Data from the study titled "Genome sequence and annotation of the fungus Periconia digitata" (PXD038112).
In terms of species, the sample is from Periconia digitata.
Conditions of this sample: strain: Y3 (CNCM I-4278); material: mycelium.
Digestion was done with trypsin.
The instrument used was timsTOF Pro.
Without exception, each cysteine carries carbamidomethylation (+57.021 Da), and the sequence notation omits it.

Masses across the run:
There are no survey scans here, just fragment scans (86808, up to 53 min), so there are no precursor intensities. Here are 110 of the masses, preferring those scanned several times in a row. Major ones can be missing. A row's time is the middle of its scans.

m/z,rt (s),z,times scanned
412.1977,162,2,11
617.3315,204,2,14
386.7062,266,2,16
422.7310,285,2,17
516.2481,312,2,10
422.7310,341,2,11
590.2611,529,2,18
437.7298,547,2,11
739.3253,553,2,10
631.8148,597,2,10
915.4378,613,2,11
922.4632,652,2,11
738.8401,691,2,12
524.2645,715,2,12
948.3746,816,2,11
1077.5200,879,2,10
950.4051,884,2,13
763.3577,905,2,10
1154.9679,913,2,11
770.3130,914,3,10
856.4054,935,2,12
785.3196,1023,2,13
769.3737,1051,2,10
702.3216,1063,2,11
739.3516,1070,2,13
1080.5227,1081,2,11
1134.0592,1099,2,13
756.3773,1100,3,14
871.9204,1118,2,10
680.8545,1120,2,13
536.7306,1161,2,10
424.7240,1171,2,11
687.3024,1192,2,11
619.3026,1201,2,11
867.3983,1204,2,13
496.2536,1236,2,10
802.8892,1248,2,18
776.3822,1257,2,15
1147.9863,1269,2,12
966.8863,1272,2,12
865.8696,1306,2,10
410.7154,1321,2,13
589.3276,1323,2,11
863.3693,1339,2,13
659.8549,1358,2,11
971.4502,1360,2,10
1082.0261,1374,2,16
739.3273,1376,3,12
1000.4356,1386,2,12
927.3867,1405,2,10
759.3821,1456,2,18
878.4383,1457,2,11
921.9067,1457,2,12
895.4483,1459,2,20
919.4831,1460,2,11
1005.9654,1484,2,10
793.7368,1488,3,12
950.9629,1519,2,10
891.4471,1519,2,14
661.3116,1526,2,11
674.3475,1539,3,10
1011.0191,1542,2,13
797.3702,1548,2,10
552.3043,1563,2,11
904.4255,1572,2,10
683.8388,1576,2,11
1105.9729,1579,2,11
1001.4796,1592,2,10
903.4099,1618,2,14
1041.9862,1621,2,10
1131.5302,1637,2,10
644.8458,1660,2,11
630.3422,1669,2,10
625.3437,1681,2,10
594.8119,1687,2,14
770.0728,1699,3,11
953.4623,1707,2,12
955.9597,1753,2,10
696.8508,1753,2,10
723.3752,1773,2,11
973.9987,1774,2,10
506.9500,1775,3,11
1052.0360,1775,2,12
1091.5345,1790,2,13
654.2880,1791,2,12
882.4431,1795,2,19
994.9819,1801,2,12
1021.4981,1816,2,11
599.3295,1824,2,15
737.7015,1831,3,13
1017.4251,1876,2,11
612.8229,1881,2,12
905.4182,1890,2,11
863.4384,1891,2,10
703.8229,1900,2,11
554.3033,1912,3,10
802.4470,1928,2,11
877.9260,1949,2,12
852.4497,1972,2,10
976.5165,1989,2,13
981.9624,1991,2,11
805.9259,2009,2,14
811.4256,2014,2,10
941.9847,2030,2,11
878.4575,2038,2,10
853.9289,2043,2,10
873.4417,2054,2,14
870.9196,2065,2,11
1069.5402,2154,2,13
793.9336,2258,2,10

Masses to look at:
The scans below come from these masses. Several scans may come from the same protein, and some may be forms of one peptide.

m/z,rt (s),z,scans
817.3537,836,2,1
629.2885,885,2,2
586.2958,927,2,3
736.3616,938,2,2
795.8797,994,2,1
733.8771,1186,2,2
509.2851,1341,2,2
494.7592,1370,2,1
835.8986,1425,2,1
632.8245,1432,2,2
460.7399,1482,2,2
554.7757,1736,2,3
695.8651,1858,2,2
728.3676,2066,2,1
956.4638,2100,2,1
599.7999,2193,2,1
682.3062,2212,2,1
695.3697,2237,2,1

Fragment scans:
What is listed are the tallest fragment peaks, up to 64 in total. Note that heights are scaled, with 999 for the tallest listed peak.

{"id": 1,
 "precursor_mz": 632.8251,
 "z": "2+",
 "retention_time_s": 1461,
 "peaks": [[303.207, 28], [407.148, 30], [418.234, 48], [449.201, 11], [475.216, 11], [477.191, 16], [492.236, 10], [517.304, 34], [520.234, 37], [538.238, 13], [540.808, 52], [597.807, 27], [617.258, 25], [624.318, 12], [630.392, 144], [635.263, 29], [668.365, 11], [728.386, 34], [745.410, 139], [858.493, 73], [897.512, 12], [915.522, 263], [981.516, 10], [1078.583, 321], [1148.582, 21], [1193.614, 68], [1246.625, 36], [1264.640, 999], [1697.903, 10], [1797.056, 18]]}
Proposed peptides:
#1 ADYGLDLVDKR: 0.99
Ions assigned: 1264.640 [prec] | 1078.583 [y9] | 915.522 [y8] | 630.392 [y5] | 745.410 [y6] | 858.493 [y7] | 1193.614 [y10] | 418.234 [y3] | 520.234 [b5] | 517.304 [y4] | 728.386 [y6-NH3] | 407.148 [b4] | 635.263 [b6] | 303.207 [y2] | 617.258 [b6-H2O] | 897.512 [y8-H2O] | 624.318 [prec-NH3^2] | 449.201 [int(DYGL)]

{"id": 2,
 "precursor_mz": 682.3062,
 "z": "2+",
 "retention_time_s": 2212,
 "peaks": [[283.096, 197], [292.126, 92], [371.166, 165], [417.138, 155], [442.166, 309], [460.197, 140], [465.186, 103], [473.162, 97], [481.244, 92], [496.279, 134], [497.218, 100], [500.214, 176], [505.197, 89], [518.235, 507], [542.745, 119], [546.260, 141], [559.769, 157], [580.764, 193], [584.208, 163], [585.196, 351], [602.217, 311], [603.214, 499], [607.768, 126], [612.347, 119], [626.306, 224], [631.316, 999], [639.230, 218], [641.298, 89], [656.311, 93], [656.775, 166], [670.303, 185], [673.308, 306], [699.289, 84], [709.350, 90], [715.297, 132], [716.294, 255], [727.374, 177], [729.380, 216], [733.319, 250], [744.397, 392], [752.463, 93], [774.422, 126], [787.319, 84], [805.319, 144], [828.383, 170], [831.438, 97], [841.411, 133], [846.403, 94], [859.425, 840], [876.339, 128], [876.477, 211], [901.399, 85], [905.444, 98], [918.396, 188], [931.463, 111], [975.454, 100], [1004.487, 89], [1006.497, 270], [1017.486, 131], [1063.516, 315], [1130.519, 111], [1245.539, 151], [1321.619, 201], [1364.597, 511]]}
Proposed peptides:
#1 EGNGFDLLFHTN: 0.99
Ions assigned: 631.316 [y5] | 859.425 [y7] | 518.235 [y4] | 744.397 [y6] | 1063.516 [y9] | 602.217 [b6-H2O] | 673.308 [prec-H2O^2] | 1006.497 [y8] | 716.294 [b7-NH3] | 733.319 [b7] | 580.764 [y10-NH3^2] | 727.374 [y6-NH3] | 828.383 [b8-H2O] | 371.166 [y3] | 841.411 [y7-H2O] | 715.297 [b7-H2O] | 607.768 [b11-NH3^2] | 1130.519 [b10] | 975.454 [b9-H2O] | 846.403 [b8] | 505.197 [b5]

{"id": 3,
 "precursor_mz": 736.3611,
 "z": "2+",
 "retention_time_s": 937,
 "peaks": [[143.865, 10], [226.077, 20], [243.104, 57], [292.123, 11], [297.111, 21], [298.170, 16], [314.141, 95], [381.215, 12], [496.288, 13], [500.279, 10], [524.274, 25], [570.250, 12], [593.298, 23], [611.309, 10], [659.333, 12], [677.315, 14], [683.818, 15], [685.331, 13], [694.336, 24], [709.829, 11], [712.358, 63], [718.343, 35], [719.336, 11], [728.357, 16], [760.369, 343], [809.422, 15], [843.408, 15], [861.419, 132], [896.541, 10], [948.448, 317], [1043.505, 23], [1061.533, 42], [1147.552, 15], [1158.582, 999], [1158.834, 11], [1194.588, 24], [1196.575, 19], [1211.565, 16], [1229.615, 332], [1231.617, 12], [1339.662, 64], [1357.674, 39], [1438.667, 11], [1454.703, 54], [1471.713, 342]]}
Proposed peptides:
#1 NQAPISTPYNNPR: 0.99
Ions assigned: 1158.582 [y10] | 760.369 [y6] | 1471.713 [prec] | 1229.615 [y11] | 948.448 [y8] | 861.419 [y7] | 314.141 [b3] | 1339.662 [y12-H2O] | 712.358 [b7] | 243.104 [b2] | 1061.533 [y9] | 1357.674 [y12] | 524.274 [b5] | 694.336 [b7-H2O] | 593.298 [b6-H2O] | 1043.505 [y9-H2O] | 226.077 [b2-NH3] | 809.422 [b8] | 843.408 [y7-H2O] | 496.288 [a5] | 659.333 [int(PISTPY)] | 611.309 [b6]

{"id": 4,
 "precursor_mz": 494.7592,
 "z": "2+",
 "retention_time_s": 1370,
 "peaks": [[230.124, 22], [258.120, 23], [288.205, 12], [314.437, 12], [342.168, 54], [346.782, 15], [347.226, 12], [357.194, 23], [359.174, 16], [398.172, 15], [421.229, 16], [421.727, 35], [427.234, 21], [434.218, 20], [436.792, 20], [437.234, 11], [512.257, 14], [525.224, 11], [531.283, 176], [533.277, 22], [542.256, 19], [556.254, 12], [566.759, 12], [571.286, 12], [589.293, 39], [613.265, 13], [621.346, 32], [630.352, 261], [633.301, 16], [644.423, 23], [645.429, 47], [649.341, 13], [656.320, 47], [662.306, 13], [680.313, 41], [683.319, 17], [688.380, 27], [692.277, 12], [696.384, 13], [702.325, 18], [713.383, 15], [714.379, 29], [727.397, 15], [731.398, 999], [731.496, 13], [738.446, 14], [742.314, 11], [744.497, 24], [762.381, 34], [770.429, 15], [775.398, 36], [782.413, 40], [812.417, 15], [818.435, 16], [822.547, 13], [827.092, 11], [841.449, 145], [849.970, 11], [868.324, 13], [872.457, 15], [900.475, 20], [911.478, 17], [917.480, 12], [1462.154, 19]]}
Proposed peptides:
#1 AWTVNELR: 0.99
Ions assigned: 731.398 [y6] | 630.352 [y5] | 531.283 [y4] | 714.379 [y6-NH3] | 357.194 [y6-H2O^2] | 258.120 [b2] | 230.124 [a2] | 683.319 [b6-H2O] | 359.174 [b3] | 713.383 [y6-H2O] | 288.205 [y2] | 917.480 [y7]

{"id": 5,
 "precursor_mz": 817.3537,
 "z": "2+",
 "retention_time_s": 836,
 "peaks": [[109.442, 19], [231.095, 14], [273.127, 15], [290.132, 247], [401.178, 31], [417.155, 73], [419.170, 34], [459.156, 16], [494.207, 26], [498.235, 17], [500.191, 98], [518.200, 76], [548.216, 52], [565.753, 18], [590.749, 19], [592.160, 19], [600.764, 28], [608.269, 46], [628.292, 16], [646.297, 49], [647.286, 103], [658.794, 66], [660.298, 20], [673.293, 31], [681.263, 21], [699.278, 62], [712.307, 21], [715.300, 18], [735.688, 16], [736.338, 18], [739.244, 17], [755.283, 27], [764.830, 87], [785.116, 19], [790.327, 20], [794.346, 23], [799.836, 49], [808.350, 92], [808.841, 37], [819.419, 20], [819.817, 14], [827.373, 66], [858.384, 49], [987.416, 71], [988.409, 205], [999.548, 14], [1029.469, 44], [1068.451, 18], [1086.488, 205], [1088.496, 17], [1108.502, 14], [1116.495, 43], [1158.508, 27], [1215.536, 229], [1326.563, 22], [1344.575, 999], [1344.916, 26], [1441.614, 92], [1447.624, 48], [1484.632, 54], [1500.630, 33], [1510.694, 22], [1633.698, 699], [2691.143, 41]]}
Proposed peptides: unassigned

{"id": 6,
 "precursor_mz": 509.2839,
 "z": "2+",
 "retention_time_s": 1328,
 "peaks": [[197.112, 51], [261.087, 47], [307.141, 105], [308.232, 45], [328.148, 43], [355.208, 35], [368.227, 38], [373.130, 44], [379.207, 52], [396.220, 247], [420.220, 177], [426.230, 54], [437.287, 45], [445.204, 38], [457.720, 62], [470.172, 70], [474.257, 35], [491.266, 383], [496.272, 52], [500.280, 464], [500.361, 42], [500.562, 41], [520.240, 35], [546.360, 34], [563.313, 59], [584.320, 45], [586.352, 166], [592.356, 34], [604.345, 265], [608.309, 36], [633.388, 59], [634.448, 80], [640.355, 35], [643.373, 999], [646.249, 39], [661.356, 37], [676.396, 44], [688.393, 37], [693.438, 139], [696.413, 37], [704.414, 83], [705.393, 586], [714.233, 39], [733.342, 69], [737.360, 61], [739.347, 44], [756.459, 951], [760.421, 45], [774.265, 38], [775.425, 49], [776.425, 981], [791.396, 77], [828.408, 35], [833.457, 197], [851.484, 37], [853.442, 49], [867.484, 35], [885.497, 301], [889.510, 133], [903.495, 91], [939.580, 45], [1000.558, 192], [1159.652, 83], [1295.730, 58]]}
Proposed peptides:
#1 QLATIALCK: 0.99
Ions assigned: 776.425 [y7] | 705.393 [y6] | 500.280 [prec-H2O^2] | 491.266 [y4] | 604.345 [y5] | 396.220 [b4-H2O] | 420.220 [y3] | 889.510 [y8] | 307.141 [y2] | 853.442 [b8-H2O]

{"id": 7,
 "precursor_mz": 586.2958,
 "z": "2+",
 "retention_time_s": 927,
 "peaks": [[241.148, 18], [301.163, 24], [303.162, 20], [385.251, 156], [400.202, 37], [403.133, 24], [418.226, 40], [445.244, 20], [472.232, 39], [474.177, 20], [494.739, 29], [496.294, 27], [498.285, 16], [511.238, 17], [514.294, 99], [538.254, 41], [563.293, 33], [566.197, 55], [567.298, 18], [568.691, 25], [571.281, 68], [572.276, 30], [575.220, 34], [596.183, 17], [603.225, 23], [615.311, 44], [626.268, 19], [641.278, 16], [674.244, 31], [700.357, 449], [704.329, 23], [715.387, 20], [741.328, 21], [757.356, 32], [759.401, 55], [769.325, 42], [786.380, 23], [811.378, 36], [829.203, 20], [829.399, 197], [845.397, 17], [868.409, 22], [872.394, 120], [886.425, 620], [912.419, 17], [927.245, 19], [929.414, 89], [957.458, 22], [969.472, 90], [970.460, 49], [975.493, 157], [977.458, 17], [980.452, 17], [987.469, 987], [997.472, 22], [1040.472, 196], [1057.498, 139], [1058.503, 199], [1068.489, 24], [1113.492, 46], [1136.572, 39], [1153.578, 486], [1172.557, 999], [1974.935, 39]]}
Proposed peptides:
#1 LATGEDAEPLR: 0.99
Ions assigned: 987.469 [y9] | 886.425 [y8] | 700.357 [y6] | 1058.503 [y10] | 829.399 [y7] | 385.251 [y3] | 514.294 [y4] | 969.472 [y9-H2O] | 769.325 [b8-H2O] | 472.232 [b5] | 811.378 [y7-H2O] | 868.409 [y8-H2O] | 997.472 [b10]

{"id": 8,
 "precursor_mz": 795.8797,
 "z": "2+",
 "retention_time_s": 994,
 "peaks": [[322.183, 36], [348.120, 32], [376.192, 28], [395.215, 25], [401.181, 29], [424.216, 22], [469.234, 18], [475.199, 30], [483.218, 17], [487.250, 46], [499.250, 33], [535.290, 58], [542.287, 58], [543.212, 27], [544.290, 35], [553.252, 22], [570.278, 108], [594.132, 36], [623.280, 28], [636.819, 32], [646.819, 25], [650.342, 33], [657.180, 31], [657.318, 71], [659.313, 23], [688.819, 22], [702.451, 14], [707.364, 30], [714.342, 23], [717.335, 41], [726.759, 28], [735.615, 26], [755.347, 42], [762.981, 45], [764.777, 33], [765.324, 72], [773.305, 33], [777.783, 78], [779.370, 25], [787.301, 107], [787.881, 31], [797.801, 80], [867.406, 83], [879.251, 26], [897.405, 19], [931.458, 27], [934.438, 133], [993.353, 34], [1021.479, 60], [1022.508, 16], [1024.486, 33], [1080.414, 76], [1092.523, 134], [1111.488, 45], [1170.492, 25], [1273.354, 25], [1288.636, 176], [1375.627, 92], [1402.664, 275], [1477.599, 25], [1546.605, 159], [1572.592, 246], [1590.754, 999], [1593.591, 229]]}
Proposed peptides:
#1 STNPVASGGNGGGNVFR: 0.99
Ions assigned: 1590.754 [prec] | 1402.664 [y15] | 1288.636 [y14] | 1092.523 [y12] | 934.438 [y10] | 570.278 [b6] | 867.406 [b10-H2O] | 657.318 [b7] | 1021.479 [y11] | 535.290 [y4] | 542.287 [a6] | 322.183 [y2] | 499.250 [b5] | 1170.492 [b14] | 714.342 [b8] | 553.252 [b6-NH3] | 469.234 [int(PVASGG)]

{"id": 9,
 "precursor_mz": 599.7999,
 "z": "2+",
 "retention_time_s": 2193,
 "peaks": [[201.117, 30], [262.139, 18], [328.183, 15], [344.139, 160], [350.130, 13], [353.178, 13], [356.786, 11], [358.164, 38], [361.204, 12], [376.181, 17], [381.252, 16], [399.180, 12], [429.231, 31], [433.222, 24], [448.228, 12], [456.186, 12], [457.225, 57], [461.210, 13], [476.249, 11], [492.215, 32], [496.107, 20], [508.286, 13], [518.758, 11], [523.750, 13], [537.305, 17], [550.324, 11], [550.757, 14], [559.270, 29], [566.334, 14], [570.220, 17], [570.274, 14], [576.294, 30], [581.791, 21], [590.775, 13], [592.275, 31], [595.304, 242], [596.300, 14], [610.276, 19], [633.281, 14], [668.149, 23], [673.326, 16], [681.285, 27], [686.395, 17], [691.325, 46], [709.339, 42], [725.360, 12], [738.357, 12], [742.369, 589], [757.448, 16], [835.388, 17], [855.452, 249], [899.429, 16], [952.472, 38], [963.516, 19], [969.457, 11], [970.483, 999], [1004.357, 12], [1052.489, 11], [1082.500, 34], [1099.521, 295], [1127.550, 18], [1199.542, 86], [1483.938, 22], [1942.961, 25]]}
Proposed peptides:
#1 VEDLFSFVDK: 0.99
Ions assigned: 970.483 [y8] | 742.369 [y6] | 1099.521 [y9] | 855.452 [y7] | 595.304 [y5] | 344.139 [b3] | 457.225 [b4] | 691.325 [b6] | 952.472 [y8-H2O] | 1082.500 [y9-NH3] | 429.231 [a4] | 262.139 [y2] | 376.181 [int(DLF)] | 673.326 [b6-H2O] | 361.204 [y3] | 1052.489 [b9]

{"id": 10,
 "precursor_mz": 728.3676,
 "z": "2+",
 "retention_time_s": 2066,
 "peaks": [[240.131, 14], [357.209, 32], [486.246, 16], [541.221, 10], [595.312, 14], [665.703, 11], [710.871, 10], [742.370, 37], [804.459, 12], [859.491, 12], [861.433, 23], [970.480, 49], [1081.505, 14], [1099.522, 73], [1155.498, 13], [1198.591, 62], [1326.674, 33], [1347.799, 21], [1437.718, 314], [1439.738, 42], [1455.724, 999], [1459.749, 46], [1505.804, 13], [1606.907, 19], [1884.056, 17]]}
Against scan 9, the neutral mass is about 257.14 Da heavier. The peaks in common include that scan's y5, y6, y8 and y9.
Proposed peptides:
#1 EKVEDLFSFVDK: 0.99
Ions assigned: 1455.724 [prec] | 1099.522 [y9] | 1198.591 [y10] | 970.480 [y8] | 742.370 [y6] | 1326.674 [y11] | 357.209 [b3] | 861.433 [b7] | 486.246 [b4] | 240.131 [b2-H2O] | 1081.505 [y9-H2O] | 595.312 [y5]

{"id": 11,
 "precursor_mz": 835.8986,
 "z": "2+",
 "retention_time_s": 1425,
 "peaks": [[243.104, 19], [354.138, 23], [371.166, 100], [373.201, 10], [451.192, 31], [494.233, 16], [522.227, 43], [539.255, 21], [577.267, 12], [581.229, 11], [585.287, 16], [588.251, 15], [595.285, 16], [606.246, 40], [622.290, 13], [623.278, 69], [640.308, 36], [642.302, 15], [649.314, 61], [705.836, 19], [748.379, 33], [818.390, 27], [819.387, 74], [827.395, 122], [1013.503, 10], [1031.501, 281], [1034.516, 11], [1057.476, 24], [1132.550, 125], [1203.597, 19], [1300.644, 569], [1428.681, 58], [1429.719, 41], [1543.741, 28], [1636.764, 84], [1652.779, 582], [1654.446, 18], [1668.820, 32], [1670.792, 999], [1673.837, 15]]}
Proposed peptides:
#1 QNQPATPDAVFEEPK: 0.99
Ions assigned: 1670.792 [prec] | 1300.644 [y12] | 1031.501 [y9] | 1132.550 [y10] | 827.395 [prec-NH3^2] | 371.166 [b3] | 623.278 [b6-NH3] | 649.314 [y5] | 1428.681 [y13] | 522.227 [b5-NH3] | 640.308 [b6] | 748.379 [y6] | 451.192 [b4-NH3] | 354.138 [b3-NH3] | 539.255 [b5] | 1203.597 [y11] | 705.836 [y13-H2O^2] | 243.104 [b2] | 642.302 [y12-NH3^2] | 622.290 [b6-H2O] | 1013.503 [y9-H2O] | 373.201 [y3]

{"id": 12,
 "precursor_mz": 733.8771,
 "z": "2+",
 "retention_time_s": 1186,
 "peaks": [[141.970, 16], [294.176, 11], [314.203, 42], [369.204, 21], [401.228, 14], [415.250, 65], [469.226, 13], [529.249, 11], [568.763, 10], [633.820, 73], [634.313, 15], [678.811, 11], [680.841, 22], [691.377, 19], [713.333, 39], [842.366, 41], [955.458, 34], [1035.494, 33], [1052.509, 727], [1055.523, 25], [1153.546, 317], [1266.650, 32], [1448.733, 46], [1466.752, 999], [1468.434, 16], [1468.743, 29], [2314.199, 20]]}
Proposed peptides:
#1 SLITPLEESQHGR: 0.99
Ions assigned: 1466.752 [prec] | 1052.509 [y9] | 1153.546 [y10] | 633.820 [y11^2] | 415.250 [b4] | 314.203 [b3] | 842.366 [y7] | 713.333 [y6] | 955.458 [y8] | 1035.494 [y9-NH3] | 1266.650 [y11] | 369.204 [y3] | 469.226 [y8-H2O^2] | 568.763 [y10-NH3^2]

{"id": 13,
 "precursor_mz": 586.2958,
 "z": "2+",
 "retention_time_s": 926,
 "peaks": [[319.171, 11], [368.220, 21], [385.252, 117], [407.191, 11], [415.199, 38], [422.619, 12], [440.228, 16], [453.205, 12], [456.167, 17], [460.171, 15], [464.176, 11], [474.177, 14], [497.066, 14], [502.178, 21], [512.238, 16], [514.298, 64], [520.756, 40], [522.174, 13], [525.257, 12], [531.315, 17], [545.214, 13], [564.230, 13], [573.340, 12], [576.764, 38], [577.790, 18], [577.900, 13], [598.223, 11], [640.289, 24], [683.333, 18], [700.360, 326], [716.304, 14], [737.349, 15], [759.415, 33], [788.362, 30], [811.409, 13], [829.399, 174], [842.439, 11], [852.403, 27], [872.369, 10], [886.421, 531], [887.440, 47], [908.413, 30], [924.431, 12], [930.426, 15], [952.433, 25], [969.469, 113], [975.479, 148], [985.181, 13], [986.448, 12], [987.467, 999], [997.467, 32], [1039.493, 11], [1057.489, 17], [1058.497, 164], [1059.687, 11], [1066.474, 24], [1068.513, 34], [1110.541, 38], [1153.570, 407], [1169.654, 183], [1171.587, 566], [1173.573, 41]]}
Same precursor as scan 7 and at about the same time. Shared peaks include scan 7's b10, y3, y4, y6, y7, y8, y9 and y10.
Proposed peptides:
#1 LATGEDAEPLR: 0.99
Ions assigned: 987.467 [y9] | 1171.587 [prec] | 886.421 [y8] | 700.360 [y6] | 829.399 [y7] | 1058.497 [y10] | 385.252 [y3] | 969.469 [y9-H2O] | 514.298 [y4] | 520.756 [y10-H2O^2] | 415.199 [y7^2] | 997.467 [b10] | 640.289 [b7-H2O] | 368.220 [y3-NH3] | 577.790 [prec-NH3^2] | 683.333 [y6-NH3]

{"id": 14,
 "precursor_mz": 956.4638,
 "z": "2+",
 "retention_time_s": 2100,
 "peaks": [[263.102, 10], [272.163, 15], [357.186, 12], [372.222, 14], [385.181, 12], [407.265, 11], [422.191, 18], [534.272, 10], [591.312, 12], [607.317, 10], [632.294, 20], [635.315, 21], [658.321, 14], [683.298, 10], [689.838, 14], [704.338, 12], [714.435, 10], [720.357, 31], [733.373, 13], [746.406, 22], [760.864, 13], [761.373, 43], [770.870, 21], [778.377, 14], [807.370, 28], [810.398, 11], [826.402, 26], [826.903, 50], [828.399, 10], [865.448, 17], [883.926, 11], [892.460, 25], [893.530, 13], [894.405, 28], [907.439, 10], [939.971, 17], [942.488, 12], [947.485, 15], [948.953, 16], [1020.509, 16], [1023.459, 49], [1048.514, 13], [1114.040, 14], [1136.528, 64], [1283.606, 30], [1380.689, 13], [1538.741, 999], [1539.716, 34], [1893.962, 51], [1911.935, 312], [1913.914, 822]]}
Proposed peptides:
#1 FCLLTTQTADSDLLASR: 0.60
#2 something else: 0.40
Ions assigned: 1911.935 [prec] | 635.315 [b5] | 947.485 [y9] | 689.838 [y13^2] | 1048.514 [y10] | 534.272 [b4]

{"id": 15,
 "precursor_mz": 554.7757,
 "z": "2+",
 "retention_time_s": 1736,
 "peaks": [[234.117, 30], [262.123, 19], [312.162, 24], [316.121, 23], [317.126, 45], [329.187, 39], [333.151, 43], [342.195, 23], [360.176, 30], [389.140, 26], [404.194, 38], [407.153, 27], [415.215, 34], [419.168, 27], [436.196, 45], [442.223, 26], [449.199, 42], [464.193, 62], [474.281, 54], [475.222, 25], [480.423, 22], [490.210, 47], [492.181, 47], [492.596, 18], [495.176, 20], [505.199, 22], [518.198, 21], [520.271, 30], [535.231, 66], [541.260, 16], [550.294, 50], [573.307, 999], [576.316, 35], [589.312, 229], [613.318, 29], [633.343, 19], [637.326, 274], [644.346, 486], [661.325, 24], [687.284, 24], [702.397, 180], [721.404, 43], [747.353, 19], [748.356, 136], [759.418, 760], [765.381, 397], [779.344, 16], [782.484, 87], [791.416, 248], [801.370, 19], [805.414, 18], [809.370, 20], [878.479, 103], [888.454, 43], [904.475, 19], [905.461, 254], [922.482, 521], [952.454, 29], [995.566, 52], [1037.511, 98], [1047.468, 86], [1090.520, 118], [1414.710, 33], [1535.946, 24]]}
Relative to scan 1, this peptide measures about 156.10 Da lighter. Shared peaks include scan 1's b4. Shifted by that mass: that scan's y6 to 589.312 (y5 here), y7 to 702.397 (y6 here), y8 to 759.418 (y7 here), y9 to 922.482 (y8 here), y10 to 1037.511 (y9 here).
Proposed peptides:
#1 ADYGLDLVDK: 0.99
Ions assigned: 759.418 [y7] | 922.482 [y8] | 905.461 [y8-NH3] | 589.312 [y5] | 702.397 [y6] | 1037.511 [y9] | 449.199 [int(DYGL)] | 407.153 [b4] | 389.140 [b4-H2O] | 904.475 [y8-H2O]

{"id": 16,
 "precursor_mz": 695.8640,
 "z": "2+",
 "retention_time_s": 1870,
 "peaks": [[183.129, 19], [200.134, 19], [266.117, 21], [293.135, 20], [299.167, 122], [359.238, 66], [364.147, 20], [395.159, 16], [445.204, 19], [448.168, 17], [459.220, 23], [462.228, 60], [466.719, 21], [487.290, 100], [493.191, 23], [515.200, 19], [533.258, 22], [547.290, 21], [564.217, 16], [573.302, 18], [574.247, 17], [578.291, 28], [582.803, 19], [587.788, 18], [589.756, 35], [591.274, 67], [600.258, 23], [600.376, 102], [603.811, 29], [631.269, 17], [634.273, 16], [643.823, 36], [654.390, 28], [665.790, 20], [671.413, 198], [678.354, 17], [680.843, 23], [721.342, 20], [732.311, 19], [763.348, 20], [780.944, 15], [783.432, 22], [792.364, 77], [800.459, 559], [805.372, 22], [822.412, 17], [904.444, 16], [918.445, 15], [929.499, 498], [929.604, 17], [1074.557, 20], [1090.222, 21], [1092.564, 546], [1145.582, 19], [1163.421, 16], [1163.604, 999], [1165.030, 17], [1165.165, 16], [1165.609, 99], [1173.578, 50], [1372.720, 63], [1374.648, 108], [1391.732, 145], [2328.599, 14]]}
Proposed peptides:
#1 NIAYEEALQLAR: 0.99
Ions assigned: 1163.604 [y10] | 800.459 [y7] | 1092.564 [y9] | 929.499 [y8] | 671.413 [y6] | 299.167 [b3] | 600.376 [y5] | 487.290 [y4] | 591.274 [b5] | 359.238 [y3] | 462.228 [b4] | 654.390 [y6-NH3] | 493.191 [int(AYEE)] | 783.432 [y7-NH3] | 364.147 [int(AYE)] | 1074.557 [y9-H2O] | 1145.582 [b10] | 445.204 [b4-NH3] | 573.302 [y10-H2O^2] | 574.247 [b5-NH3] | 904.444 [b8]

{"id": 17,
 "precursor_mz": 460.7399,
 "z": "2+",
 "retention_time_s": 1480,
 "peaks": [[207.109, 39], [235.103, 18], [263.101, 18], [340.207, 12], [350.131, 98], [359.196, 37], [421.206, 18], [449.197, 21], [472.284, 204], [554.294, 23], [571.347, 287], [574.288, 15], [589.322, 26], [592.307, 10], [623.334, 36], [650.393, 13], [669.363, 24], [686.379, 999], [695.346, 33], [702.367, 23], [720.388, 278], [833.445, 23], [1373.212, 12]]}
Proposed peptides:
#1 SFDPEVVK: 0.60
#2 something else: 0.40
Ions assigned: 686.379 [y6] | 571.347 [y5] | 350.131 [b3] | 207.109 [a2] | 833.445 [y7] | 263.101 [int(FD)]

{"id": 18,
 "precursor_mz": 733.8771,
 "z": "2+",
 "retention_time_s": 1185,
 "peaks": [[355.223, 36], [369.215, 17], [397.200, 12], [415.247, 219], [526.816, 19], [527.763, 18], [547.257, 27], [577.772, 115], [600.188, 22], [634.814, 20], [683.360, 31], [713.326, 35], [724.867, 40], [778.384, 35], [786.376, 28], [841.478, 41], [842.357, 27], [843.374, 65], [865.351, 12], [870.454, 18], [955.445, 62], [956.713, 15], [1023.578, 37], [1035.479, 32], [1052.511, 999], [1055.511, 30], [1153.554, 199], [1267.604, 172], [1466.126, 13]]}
The same precursor as scan 12 and at about the same time. Recurring here: scan 12's b4, y6, y7, y8, y9 and y10.
Proposed peptides:
#1 SLITPLEESQHGR: 0.90
Ions assigned: 1052.511 [y9] | 415.247 [b4] | 1153.554 [y10] | 955.445 [y8] | 724.867 [prec-H2O^2] | 713.326 [y6] | 1035.479 [y9-NH3] | 842.357 [y7]

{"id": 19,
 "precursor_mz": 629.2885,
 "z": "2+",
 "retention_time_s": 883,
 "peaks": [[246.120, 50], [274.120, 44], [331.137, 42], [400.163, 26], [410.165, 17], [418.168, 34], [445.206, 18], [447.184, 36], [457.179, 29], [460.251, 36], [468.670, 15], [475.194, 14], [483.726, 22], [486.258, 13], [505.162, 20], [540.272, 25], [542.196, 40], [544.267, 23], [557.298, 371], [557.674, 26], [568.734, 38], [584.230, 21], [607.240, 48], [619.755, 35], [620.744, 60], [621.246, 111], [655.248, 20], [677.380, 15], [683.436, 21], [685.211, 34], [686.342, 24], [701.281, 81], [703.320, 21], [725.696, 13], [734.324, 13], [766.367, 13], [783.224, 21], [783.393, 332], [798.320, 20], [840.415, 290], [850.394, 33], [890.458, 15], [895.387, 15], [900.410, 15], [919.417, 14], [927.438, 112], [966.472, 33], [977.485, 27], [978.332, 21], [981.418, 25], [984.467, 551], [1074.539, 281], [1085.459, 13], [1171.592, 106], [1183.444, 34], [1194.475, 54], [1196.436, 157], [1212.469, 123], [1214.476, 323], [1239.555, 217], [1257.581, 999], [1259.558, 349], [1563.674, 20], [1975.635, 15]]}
Proposed peptides:
#1 SWGSGPEPPSTR: 0.99
Ions assigned: 1257.581 [prec] | 984.467 [y10] | 557.298 [y5] | 783.393 [y7] | 840.415 [y8] | 927.438 [y9] | 701.281 [b7] | 246.120 [a2] | 274.120 [b2] | 331.137 [b3] | 460.251 [y4] | 418.168 [b4] | 457.179 [b5-H2O] | 400.163 [b4-H2O] | 540.272 [y5-NH3] | 686.342 [y6] | 483.726 [y10-H2O^2] | 895.387 [b9] | 475.194 [b5] | 766.367 [y7-NH3]

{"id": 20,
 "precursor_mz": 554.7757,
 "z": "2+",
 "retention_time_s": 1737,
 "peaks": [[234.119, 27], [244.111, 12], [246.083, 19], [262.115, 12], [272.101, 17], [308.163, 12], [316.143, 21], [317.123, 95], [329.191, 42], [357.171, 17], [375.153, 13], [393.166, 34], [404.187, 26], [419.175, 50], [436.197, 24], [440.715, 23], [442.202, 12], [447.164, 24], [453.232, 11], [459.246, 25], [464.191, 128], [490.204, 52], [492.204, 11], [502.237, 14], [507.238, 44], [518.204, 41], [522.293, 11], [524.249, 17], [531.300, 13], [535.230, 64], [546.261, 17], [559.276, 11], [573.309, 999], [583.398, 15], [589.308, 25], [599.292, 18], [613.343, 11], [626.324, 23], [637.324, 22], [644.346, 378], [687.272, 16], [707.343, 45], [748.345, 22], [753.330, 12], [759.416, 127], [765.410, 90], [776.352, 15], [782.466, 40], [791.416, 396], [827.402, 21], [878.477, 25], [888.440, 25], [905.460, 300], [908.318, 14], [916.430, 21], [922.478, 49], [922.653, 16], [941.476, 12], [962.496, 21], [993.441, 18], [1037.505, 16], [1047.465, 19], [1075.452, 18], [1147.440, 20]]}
The same precursor as scan 15 and at about the same time. Shared peaks include that scan's y5, y7, y8 and y9.
Proposed peptides:
#1 ADYGLDLVDK: 0.99
Ions assigned: 905.460 [y8-NH3] | 759.416 [y7] | 922.478 [y8] | 589.308 [y5] | 748.345 [b7] | 546.261 [prec-NH3^2] | 1037.505 [y9] | 453.232 [y8-NH3^2]

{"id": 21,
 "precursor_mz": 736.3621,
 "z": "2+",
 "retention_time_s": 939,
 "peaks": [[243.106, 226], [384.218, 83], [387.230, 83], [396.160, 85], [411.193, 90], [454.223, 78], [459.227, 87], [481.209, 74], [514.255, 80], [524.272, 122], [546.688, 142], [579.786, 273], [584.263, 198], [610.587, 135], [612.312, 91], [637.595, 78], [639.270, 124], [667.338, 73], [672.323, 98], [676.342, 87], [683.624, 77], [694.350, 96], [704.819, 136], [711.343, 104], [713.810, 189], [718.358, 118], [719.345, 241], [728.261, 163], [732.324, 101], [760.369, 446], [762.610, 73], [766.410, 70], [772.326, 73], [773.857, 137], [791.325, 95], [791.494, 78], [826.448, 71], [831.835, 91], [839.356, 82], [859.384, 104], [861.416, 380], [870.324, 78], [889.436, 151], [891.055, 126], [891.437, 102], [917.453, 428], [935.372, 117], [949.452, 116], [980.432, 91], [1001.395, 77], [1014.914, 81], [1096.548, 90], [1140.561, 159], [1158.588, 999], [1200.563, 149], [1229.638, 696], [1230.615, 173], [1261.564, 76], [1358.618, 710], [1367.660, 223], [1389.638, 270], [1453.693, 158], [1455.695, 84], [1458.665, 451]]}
The same precursor as scan 3 and at about the same time. Shared peaks include scan 3's b2, b5, y6, y7, y10 and y11.
Proposed peptides:
#1 NQAPISTPYNNPR: 0.99
Ions assigned: 1158.588 [y10] | 1229.638 [y11] | 760.369 [y6] | 861.416 [y7] | 579.786 [y10^2] | 243.106 [b2] | 1140.561 [y10-H2O] | 1200.563 [b11] | 524.272 [b5] | 694.350 [b7-H2O] | 411.193 [b4]

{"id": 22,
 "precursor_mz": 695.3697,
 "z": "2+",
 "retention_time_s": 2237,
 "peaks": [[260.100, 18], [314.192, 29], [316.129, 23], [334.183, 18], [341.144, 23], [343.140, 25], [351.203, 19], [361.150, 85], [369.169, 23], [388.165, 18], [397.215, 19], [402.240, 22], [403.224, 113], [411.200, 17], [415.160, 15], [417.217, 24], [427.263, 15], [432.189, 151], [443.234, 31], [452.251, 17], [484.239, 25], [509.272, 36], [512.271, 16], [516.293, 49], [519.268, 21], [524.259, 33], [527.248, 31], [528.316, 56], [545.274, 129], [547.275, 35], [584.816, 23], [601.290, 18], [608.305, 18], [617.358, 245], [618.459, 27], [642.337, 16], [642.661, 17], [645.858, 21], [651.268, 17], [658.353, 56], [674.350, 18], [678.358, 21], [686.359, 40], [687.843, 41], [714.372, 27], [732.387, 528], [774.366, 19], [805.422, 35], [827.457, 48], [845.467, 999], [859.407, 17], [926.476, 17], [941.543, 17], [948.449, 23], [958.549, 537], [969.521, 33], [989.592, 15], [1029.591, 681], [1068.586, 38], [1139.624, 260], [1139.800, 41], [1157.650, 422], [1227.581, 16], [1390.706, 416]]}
Proposed peptides:
#1 TMQAILDTLVER: 0.99
Ions assigned: 845.467 [y7] | 1029.591 [y9] | 958.549 [y8] | 732.387 [y6] | 1157.650 [y10] | 1139.624 [y10-H2O] | 617.358 [y5] | 432.189 [b4] | 545.274 [b5] | 403.224 [y3] | 361.150 [b3] | 658.353 [b6] | 827.457 [y7-H2O] | 686.359 [prec-H2O^2] | 1068.586 [b10-H2O] | 969.521 [b9-H2O] | 714.372 [y6-H2O] | 343.140 [b3-H2O] | 941.543 [y8-NH3] | 415.160 [b4-NH3]

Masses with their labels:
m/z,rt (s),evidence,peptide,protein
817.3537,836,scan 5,unknown,-
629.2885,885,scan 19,SWGSGPEPPSTR,Phosphatidic acid phosphatase type 2/haloperoxidase domain-containing protein (A0A9W4UGS6)
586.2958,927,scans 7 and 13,LATGEDAEPLR,Phosphatidic acid phosphatase type 2/haloperoxidase domain-containing protein (A0A9W4UGS6)
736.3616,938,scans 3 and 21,NQAPISTPYNNPR,Phosphatidic acid phosphatase type 2/haloperoxidase domain-containing protein (A0A9W4UGS6)
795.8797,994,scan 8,STNPVASGGNGGGNVFR,Phosphatidic acid phosphatase type 2/haloperoxidase domain-containing protein (A0A9W4UGS6)
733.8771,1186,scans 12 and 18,SLITPLEESQHGR,Large ribosomal subunit protein uL29m (A0A9W4UJX7)
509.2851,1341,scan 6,QLATIALCK,Phosphatidic acid phosphatase type 2/haloperoxidase domain-containing protein (A0A9W4UGS6)
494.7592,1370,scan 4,AWTVNELR,Large ribosomal subunit protein uL29m (A0A9W4UJX7)
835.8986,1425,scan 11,QNQPATPDAVFEEPK,Large ribosomal subunit protein uL29m (A0A9W4UJX7)
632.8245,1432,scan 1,ADYGLDLVDKR,Large ribosomal subunit protein uL29m (A0A9W4UJX7)
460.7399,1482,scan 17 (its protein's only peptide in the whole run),SFDPEVVK (uncertain),"Uncharacterized protein (A0A9W4UVU0), if the peptide is right (rests on one peptide)"
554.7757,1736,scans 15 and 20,ADYGLDLVDK,Large ribosomal subunit protein uL29m (A0A9W4UJX7)
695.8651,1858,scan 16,NIAYEEALQLAR,Large ribosomal subunit protein uL29m (A0A9W4UJX7)
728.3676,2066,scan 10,EKVEDLFSFVDK,General stress protein FMN-binding split barrel domain-containing protein (A0A9W4UGL1)
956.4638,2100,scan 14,FCLLTTQTADSDLLASR (uncertain),"General stress protein FMN-binding split barrel domain-containing protein (A0A9W4UGL1), if the peptide is right"
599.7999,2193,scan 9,VEDLFSFVDK,General stress protein FMN-binding split barrel domain-containing protein (A0A9W4UGL1)
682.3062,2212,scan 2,EGNGFDLLFHTN,General stress protein FMN-binding split barrel domain-containing protein (A0A9W4UGL1)
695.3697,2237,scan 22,TMQAILDTLVER,Large ribosomal subunit protein uL29m (A0A9W4UJX7)

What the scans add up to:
- Scans 1, 4, 11, 12, 15, 16, 18, 20 and 22: 7 peptides of Large ribosomal subunit protein uL29m (PDIGIT_LOCUS10674, A0A9W4UJX7). These scans cover residues 113-133, 166-176, 183-206 and 248-262 of its 274 residues.
- Scans 2, 9 and 10: 3 peptides of General stress protein FMN-binding split barrel domain-containing protein (PDIGIT_LOCUS7695, A0A9W4UGL1). These scans cover residues 29-40 and 67-78 of its 204 residues. Scan 14 may belong here too.
- Scans 3, 6, 7, 8, 13, 19 and 21: 5 peptides of Phosphatidic acid phosphatase type 2/haloperoxidase domain-containing protein (PDIGIT_LOCUS8780, A0A9W4UGS6). These scans cover residues 180-188, 301-323, 338-354 and 391-403 of its 503 residues.